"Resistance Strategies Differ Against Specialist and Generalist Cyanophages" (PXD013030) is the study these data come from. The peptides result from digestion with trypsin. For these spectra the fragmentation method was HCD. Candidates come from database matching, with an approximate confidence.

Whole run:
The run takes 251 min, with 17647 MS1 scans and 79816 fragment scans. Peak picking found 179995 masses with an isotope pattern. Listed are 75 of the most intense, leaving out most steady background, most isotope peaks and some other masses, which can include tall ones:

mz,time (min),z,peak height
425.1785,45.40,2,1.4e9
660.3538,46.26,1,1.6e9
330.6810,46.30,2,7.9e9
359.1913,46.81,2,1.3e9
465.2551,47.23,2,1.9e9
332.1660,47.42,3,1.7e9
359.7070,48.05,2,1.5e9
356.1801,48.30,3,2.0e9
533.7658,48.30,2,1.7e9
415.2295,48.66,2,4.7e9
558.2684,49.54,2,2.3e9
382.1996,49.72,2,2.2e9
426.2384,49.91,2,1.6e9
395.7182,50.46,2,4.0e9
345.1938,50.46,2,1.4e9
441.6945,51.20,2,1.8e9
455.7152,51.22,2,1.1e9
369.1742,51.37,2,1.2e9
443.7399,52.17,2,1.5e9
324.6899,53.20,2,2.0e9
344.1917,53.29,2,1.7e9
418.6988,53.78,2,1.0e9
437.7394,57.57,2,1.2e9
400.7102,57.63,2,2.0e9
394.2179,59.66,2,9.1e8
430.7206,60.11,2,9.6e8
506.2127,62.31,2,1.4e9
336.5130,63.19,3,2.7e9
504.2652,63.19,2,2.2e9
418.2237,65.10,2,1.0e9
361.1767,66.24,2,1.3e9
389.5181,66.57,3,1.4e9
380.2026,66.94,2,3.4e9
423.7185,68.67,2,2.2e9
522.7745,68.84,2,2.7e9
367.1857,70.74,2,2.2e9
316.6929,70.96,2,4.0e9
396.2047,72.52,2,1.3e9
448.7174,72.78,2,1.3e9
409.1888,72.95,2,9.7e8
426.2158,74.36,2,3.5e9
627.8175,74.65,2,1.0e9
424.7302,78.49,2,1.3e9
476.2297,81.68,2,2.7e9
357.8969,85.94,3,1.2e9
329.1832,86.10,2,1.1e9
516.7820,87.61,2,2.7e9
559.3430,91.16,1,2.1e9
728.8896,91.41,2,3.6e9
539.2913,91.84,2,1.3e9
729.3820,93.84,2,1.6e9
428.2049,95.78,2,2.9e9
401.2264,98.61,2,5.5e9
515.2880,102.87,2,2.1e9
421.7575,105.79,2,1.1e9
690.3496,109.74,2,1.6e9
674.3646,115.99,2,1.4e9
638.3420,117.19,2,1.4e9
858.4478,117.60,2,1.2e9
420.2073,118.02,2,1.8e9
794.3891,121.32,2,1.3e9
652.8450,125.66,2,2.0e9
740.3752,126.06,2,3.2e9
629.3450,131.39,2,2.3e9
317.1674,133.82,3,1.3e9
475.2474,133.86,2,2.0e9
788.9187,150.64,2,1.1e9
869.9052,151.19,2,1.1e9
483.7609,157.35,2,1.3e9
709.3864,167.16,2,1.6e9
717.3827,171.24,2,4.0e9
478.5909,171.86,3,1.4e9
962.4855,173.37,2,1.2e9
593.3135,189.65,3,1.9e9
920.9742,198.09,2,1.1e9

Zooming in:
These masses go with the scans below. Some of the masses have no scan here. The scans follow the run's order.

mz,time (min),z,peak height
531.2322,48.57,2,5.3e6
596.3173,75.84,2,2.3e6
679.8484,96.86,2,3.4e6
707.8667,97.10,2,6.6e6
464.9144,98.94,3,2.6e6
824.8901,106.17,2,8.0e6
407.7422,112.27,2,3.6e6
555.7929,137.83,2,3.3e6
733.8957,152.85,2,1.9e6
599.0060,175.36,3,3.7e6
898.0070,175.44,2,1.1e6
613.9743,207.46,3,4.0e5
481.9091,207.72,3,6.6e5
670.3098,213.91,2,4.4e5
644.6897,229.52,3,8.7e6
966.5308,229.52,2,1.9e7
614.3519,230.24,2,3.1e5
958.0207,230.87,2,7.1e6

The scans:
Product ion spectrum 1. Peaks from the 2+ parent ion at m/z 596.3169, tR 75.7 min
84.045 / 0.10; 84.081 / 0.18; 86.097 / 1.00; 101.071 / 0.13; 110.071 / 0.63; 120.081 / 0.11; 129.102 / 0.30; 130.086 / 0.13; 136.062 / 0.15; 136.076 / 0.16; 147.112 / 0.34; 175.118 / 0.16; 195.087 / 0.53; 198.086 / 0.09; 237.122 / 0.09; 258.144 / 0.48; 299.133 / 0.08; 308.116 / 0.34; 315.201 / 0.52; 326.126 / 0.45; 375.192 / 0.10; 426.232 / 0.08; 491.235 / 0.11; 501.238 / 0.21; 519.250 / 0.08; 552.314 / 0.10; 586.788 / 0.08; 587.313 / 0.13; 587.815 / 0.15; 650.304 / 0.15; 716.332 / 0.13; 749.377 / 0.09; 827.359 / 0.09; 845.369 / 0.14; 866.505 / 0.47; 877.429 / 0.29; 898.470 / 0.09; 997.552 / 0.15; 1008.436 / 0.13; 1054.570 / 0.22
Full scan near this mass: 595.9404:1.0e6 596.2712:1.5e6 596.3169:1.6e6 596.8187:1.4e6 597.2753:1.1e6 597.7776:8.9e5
Rank 1: HGMPVQVQPAK
ID confidence: near certain, 99%
Peak identities: 84.045 is imm Q-NH3, 84.081 is imm K-NH3, 101.071 is imm Q, 110.071 is imm H, 129.102 is y1-H2O, 130.086 is y1-NH3, 147.112 is y1, 195.087 is b2, 308.116 is b3-H2O, 315.201 is y3, 326.126 is b3, 375.192 is b7++, 426.232 is y4-NH3, 552.314 is internal PVQVQ, 587.313 is prec-H2O++, 587.815 is prec-H2O++ isotope, 650.304 is b6, 749.377 is b7, 866.505 is y8, 877.429 is b8, 997.552 is y9, 1054.570 is y10

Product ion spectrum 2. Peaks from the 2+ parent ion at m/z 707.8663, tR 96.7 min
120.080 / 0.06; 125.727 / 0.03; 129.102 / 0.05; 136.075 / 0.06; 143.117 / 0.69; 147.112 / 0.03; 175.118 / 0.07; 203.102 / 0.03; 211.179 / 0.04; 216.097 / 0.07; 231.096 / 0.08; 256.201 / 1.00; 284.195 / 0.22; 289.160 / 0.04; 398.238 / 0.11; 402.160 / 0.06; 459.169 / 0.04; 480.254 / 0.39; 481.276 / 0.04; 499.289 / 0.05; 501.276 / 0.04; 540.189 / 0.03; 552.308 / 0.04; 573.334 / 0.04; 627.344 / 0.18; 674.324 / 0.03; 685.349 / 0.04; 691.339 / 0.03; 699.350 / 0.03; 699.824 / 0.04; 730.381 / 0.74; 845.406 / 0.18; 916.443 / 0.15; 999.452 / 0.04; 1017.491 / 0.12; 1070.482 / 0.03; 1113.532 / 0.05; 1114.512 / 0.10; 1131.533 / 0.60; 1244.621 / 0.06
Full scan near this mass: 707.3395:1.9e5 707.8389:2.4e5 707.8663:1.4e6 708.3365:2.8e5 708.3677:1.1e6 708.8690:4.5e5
Rank 1: (cam)-LINTADPSTGVGGR
ID confidence: likely, 75%
Other candidates: another sequence or form [long shot, 25%]
Peak identities: 143.117 is a1, 175.118 is y1, 216.097 is internal NT, 256.201 is a2, 284.195 is b2, 289.160 is y3, 398.238 is b3, 402.160 is internal NTAD, 481.276 is b4-H2O, 499.289 is b4, 552.308 is b5-H2O, 685.349 is b6, 699.350 is prec-NH3++, 730.381 is y8, 845.406 is y9, 916.443 is y10, 1017.491 is y11, 1113.532 is y12-H2O, 1114.512 is y12-NH3, 1131.533 is y12, 1244.621 is y13

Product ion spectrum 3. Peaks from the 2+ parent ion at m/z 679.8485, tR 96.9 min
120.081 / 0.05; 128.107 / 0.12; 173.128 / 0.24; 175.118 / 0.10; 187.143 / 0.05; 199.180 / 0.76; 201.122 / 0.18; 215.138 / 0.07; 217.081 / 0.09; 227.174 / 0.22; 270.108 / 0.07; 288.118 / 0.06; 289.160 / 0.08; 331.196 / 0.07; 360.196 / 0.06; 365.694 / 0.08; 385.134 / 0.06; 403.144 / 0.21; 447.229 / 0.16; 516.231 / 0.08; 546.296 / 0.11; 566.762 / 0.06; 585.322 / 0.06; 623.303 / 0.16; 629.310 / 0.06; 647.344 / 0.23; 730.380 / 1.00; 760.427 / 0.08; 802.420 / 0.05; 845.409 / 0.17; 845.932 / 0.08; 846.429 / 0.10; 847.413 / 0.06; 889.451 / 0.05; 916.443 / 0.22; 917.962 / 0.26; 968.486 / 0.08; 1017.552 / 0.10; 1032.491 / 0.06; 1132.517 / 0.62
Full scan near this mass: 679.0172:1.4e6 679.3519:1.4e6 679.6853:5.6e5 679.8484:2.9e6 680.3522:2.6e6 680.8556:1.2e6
Rank 1: LIN(deam)TADPSTGVGGR
ID confidence: near certain, 98%
Peak identities: 175.118 is y1, 199.180 is a2, 217.081 is internal N(deam)T, 227.174 is b2, 270.108 is internal N(deam)TA-H2O, 288.118 is internal N(deam)TA, 289.160 is y3, 365.694 is y8++, 403.144 is internal N(deam)TAD, 546.296 is y6, 566.762 is y12++, 623.303 is y13++, 629.310 is b6, 730.380 is y8, 845.409 is y9, 916.443 is y10, 1132.517 is y12

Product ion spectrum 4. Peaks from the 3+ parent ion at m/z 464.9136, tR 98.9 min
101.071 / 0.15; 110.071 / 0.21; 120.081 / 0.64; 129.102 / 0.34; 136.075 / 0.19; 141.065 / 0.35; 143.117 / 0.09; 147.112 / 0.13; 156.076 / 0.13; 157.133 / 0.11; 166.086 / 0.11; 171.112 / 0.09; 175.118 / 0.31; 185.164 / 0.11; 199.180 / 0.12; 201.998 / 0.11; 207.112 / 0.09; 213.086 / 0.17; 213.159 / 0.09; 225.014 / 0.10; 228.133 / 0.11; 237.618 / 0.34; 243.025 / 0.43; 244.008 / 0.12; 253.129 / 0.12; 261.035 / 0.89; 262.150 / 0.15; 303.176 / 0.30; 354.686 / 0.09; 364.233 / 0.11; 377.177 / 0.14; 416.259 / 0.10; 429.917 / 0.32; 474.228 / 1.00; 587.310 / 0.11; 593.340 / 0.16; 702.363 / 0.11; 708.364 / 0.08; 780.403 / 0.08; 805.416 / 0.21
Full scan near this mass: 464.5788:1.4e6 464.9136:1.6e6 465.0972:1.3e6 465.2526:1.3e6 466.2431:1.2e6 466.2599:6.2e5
Rank 1: LLHQTPDLPDRS isolated at M+1
ID confidence: near certain, 99%
Peak identities: 101.071 is imm Q, 110.071 is imm H, 199.180 is a2, 237.618 is y4++, 262.150 is y2, 364.233 is b3, 377.177 is y3, 474.228 is y4, 587.310 is y5, 593.340 is b5, 805.416 is b7

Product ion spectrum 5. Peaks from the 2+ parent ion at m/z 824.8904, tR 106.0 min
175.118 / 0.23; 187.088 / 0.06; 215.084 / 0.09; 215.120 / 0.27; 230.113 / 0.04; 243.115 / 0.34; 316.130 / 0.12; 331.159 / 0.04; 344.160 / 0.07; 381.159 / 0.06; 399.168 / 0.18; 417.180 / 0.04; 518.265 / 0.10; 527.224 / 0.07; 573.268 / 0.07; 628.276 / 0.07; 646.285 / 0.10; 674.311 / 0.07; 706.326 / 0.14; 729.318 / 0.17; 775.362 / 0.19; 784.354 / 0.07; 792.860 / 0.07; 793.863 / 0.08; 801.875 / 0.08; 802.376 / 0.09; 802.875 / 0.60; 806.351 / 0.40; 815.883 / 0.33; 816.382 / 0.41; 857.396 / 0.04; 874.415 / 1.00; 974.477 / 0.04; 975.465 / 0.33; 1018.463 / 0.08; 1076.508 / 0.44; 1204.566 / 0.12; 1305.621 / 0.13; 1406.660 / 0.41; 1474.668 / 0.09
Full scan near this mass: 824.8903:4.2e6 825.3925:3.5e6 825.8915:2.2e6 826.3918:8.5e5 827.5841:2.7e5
Rank 1: unknown

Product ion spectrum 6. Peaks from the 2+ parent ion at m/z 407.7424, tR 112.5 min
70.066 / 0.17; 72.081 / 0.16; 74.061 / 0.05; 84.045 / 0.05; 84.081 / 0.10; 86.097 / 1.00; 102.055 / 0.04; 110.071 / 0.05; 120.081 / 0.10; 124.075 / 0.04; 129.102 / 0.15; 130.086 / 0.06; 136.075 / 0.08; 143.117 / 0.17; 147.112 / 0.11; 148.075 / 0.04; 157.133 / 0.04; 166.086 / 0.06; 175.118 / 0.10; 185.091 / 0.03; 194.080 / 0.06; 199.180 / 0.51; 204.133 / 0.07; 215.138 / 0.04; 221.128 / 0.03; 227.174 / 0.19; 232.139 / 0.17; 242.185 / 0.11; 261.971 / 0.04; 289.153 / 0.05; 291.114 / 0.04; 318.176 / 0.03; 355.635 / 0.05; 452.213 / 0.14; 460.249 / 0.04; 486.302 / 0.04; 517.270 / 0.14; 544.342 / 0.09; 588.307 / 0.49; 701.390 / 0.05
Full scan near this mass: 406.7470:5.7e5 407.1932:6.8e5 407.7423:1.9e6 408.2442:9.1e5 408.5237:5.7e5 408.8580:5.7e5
Rank 1: LLAGLDGR
ID confidence: near certain, 99%
Peak identities: 86.097 is imm L/I, 175.118 is y1, 199.180 is a2, 227.174 is b2, 232.139 is y2, 460.249 is y4, 517.270 is y5, 588.307 is y6, 701.390 is y7

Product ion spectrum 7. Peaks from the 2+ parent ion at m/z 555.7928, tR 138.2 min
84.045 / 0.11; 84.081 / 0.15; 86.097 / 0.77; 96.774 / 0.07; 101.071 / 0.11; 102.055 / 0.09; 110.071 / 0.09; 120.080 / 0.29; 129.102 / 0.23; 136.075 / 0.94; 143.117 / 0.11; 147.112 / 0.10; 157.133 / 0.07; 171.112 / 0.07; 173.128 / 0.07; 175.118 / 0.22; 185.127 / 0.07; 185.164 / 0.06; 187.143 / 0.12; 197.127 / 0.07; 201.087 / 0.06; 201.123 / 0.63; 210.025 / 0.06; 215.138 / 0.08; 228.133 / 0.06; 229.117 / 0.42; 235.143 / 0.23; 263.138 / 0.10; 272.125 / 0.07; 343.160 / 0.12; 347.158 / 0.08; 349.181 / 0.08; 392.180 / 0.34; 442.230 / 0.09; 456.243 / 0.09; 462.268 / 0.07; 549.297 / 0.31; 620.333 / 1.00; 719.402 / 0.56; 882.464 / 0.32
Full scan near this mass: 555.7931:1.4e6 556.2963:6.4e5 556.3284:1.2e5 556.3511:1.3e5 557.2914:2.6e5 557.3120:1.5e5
Rank 1: DLYVASLSSR
ID confidence: near certain, 99%
Peak identities: 86.097 is imm L/I, 136.075 is imm Y, 143.117 is internal VA-CO, 171.112 is internal VA, 175.118 is y1, 201.123 is a2, 229.117 is b2, 235.143 is internal YV-CO, 263.138 is internal YV, 349.181 is y3, 392.180 is b3, 462.268 is y4, 549.297 is y5, 620.333 is y6, 719.402 is y7, 882.464 is y8

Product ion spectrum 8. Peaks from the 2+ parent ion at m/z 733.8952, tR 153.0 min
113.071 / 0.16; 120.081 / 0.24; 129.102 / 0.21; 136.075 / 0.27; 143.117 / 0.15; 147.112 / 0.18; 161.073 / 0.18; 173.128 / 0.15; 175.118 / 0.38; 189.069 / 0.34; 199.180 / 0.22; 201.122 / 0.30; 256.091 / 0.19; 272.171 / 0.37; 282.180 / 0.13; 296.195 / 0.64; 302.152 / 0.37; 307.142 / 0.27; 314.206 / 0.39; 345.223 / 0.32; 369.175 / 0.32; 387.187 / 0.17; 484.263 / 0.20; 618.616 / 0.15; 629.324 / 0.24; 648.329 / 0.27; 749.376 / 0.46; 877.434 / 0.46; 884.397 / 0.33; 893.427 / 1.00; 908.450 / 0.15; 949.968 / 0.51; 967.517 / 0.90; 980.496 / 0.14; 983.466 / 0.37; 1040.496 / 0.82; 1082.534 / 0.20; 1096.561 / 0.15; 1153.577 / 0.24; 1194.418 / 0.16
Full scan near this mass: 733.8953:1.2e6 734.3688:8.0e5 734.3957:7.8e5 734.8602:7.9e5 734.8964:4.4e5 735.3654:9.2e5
Rank 1: VSLAEPQLPEEVR
ID confidence: very likely, 90%
Peak identities: 175.118 is y1, 282.180 is b3-H2O, 484.263 is y8++, 629.324 is y5, 967.517 is y8, 1096.561 is y9

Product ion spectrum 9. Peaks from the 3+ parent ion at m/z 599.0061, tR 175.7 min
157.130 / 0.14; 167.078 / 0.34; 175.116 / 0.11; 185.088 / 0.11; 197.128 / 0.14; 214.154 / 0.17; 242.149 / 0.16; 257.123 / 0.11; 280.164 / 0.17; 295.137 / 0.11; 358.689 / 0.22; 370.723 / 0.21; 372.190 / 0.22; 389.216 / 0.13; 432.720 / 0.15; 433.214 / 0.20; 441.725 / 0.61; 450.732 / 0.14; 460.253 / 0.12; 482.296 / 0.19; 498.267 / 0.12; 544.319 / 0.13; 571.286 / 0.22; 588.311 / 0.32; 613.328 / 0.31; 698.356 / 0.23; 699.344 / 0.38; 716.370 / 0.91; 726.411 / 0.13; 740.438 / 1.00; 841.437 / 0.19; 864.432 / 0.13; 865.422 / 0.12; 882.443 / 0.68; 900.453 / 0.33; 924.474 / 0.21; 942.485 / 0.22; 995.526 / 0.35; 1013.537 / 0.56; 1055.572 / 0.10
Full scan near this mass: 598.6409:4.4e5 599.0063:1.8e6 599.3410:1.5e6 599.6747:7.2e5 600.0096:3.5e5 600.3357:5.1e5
Rank 1: REDLVIDTLPVQQLR
ID confidence: near certain, 99%
Peak identities: 175.116 is y1, 370.723 is y6++, 544.319 is y4, 613.328 is b5, 726.411 is b6, 740.438 is y6, 841.437 is b7, 924.474 is b8-H2O, 942.485 is b8, 1055.572 is b9

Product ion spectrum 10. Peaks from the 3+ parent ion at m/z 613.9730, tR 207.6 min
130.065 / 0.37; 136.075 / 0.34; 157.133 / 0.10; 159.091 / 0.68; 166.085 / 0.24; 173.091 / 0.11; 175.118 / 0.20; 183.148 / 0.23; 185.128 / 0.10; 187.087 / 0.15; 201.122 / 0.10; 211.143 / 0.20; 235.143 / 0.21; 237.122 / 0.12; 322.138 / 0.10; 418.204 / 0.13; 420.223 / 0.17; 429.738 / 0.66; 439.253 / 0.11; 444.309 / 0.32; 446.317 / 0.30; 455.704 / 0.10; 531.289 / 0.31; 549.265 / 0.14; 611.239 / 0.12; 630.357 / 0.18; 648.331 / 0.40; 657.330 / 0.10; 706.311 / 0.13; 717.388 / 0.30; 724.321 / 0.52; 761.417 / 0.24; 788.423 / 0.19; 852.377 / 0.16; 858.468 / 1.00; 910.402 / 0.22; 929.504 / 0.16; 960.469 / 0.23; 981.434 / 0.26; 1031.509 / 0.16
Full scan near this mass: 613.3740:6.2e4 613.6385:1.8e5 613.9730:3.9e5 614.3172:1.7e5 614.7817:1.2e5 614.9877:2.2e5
Rank 1: EGHGTELWAPLVEWSK isolated at M+1
ID confidence: near certain, 99%
Peak identities: 159.091 is imm W, 183.148 is internal PL-CO, 211.143 is internal PL, 420.223 is y3, 429.738 is y7++, 439.253 is internal PLVE, 455.704 is b8++, 549.265 is y4, 611.239 is b6, 648.331 is y5, 706.311 is b7-H2O, 724.321 is b7, 761.417 is y6, 858.468 is y7, 910.402 is b8, 929.504 is y8, 981.434 is b9

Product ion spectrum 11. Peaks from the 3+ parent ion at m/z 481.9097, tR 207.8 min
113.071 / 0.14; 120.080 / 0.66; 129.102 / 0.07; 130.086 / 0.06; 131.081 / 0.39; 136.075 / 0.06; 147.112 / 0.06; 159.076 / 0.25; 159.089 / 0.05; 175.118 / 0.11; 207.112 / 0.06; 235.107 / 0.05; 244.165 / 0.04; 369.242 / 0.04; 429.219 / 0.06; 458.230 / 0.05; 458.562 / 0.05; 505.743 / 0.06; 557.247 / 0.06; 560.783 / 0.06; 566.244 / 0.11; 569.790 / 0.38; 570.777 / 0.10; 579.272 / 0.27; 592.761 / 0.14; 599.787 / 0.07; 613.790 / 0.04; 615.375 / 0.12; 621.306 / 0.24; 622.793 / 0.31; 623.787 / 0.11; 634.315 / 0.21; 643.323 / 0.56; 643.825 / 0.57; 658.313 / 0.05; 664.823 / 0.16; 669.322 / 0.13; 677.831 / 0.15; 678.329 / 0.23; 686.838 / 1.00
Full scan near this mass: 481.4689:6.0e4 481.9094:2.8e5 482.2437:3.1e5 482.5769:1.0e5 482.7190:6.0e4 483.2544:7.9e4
Rank 1: ASFTAEALLQNLK plus a calcium ion in place of two protons (+37.947 Da), site not determined
ID confidence: toss-up, 40%
Other candidates: another sequence or form [toss-up, 60%]
Peak identities: 120.080 is imm F, 129.102 is y1-H2O, 130.086 is y1-NH3, 131.081 is a2, 147.112 is y1, 159.076 is b2, 207.112 is internal SF-CO, 235.107 is internal SF, 429.219 is y11+++, 458.230 is y12+++, 458.562 is y12+++ isotope, 560.783 is y10-H2O++, 569.790 is y10++, 615.375 is y5, 634.315 is y11-H2O++, 643.323 is y11++, 643.825 is y11++ isotope, 677.831 is y12-H2O++, 678.329 is y12-NH3++, 686.838 is y12++

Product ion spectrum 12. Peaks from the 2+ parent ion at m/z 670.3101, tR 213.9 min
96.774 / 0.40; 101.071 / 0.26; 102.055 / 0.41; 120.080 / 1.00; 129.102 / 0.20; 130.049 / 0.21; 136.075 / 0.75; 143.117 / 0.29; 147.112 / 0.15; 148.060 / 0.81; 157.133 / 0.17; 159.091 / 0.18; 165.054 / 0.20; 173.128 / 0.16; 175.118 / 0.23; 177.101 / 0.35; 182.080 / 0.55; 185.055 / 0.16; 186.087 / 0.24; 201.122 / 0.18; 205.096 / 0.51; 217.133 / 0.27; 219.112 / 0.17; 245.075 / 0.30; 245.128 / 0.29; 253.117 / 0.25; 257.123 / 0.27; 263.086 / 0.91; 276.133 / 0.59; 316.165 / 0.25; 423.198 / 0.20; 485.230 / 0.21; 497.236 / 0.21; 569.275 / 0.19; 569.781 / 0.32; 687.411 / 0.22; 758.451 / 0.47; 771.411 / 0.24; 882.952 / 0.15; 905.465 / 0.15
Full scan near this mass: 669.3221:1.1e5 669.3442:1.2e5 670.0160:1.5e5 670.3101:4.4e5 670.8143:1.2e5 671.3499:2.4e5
Rank 1: GFAFVDLANAADE
ID confidence: very likely, 85%
Other candidates: another sequence or form [long shot, 15%]
Peak identities: 102.055 is imm E, 120.080 is imm F, 130.049 is y1-H2O, 148.060 is y1, 177.101 is a2, 205.096 is b2, 245.075 is y2-H2O, 257.123 is internal ANA, 263.086 is y2, 276.133 is b3, 423.198 is b4

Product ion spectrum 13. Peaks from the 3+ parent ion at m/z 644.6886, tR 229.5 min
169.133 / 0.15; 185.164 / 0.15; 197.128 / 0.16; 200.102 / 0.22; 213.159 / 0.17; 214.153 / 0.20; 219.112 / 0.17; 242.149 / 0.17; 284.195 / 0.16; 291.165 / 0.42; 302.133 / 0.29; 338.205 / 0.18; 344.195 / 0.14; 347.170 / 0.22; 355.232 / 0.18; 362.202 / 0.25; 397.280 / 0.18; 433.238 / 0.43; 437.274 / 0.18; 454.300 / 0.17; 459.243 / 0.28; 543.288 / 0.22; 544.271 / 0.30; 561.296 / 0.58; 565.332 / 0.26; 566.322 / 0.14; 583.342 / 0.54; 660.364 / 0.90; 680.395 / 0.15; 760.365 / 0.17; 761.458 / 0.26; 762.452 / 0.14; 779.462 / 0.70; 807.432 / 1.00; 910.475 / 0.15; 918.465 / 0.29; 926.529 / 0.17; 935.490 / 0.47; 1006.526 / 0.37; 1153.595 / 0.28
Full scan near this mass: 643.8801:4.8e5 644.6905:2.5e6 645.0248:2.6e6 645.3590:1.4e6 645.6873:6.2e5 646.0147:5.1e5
Rank 1: QILVEPVFAQFVQAASGK
ID confidence: near certain, 99%
Peak identities: 169.133 is internal PV-CO, 185.164 is internal LV-CO, 197.128 is internal PV, 200.102 is internal AQ, 213.159 is internal LV, 214.153 is a2, 219.112 is internal FA, 242.149 is b2, 291.165 is y3, 338.205 is b3-NH3, 344.195 is y4-H2O, 347.170 is internal FAQ, 355.232 is b3, 362.202 is y4, 433.238 is y5, 437.274 is b4-NH3, 454.300 is b4, 459.243 is y9-H2O++, 543.288 is y6-H2O, 544.271 is y6-NH3, 561.296 is y6, 565.332 is b5-H2O, 566.322 is b5-NH3, 583.342 is b5, 660.364 is y7, 680.395 is b6, 761.458 is b7-H2O, 779.462 is b7, 807.432 is y8, 918.465 is y9-NH3, 926.529 is b8, 935.490 is y9, 1006.526 is y10, 1153.595 is y11

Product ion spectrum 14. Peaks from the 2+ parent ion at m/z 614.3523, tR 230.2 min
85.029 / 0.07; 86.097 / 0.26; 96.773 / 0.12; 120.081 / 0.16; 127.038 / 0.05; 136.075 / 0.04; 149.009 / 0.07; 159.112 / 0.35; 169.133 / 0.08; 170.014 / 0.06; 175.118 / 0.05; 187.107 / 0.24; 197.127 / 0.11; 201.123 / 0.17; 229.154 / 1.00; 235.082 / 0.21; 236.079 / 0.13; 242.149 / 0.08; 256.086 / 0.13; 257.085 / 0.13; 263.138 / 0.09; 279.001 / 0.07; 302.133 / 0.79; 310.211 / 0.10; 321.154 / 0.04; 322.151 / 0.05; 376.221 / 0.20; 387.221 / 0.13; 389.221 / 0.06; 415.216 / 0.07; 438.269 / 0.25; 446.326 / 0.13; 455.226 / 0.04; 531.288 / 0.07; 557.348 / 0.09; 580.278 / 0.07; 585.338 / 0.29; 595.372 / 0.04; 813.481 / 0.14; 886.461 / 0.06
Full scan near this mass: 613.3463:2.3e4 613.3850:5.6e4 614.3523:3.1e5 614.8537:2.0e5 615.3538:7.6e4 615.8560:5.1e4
Rank 1: SVDIPVLQFPL
ID confidence: near certain, 99%
Peak identities: 86.097 is imm L/I, 120.081 is imm F, 159.112 is a2, 169.133 is internal PV-CO, 187.107 is b2, 197.127 is internal PV, 229.154 is y2, 242.149 is internal LQ, 302.133 is b3, 310.211 is internal IPV, 376.221 is y3, 387.221 is a4, 415.216 is b4, 438.269 is internal PVLQ, 585.338 is internal PVLQF, 813.481 is y7

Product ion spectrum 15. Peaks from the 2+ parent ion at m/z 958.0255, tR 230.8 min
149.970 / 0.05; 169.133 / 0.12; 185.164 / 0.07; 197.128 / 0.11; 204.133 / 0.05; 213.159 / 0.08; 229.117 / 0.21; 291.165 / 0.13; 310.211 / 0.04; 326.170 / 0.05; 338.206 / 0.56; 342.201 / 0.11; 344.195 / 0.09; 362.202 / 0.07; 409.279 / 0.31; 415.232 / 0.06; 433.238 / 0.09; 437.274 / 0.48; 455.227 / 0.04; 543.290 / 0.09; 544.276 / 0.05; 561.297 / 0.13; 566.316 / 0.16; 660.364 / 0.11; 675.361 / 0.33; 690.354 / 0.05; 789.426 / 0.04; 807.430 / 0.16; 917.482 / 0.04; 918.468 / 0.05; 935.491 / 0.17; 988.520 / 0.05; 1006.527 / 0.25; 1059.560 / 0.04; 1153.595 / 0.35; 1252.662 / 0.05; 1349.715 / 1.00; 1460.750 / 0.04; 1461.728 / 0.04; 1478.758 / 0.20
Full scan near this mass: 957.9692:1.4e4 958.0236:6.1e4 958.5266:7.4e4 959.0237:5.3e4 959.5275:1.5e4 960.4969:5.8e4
Relative to scan 13, this peptide measures about 17.01 Da lighter. Recurring here: scan 13's y4, y5, y6, y7, y8, y9, y10 and y11.
Rank 1: (pyro)-QILVEPVFAQFVQAASGK
ID confidence: very likely, 90%
Peak identities: 185.164 is internal LV-CO, 197.128 is a2, 204.133 is y2, 213.159 is internal LV, 229.117 is internal VE, 291.165 is y3, 310.211 is a3, 326.170 is internal VEP, 338.206 is b3, 342.201 is internal LVE, 344.195 is y4-H2O, 362.202 is y4, 409.279 is a4, 415.232 is y5-H2O, 433.238 is y5, 437.274 is b4, 543.290 is y6-H2O, 544.276 is y6-NH3, 561.297 is y6, 566.316 is b5, 660.364 is y7, 675.361 is y13++, 690.354 is internal PVFAQF, 807.430 is y8, 917.482 is y9-H2O, 918.468 is y9-NH3, 935.491 is y9, 988.520 is y10-H2O, 1006.527 is y10, 1153.595 is y11, 1252.662 is y12, 1349.715 is y13, 1460.750 is y14-H2O, 1461.728 is y14-NH3, 1478.758 is y14

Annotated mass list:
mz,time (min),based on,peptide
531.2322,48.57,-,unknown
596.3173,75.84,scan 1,HGMPVQVQPAK
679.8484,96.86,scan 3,LIN(deam)TADPSTGVGGR
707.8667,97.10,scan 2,(cam)-LINTADPSTGVGGR (uncertain)
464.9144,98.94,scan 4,LLHQTPDLPDRS isolated at M+1
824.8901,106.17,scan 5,unknown
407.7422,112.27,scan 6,LLAGLDGR
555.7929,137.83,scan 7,DLYVASLSSR
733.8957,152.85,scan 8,VSLAEPQLPEEVR
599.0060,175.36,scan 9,REDLVIDTLPVQQLR
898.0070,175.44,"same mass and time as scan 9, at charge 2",REDLVIDTLPVQQLR
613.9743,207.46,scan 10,EGHGTELWAPLVEWSK isolated at M+1
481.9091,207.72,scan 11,"ASFTAEALLQNLK and a calcium ion in place of two protons (+37.947 Da), position not fixed by the fragments (only a guess)"
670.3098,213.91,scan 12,GFAFVDLANAADE
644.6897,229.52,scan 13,QILVEPVFAQFVQAASGK
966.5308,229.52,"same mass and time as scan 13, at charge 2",QILVEPVFAQFVQAASGK
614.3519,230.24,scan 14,SVDIPVLQFPL
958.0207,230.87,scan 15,(pyro)-QILVEPVFAQFVQAASGK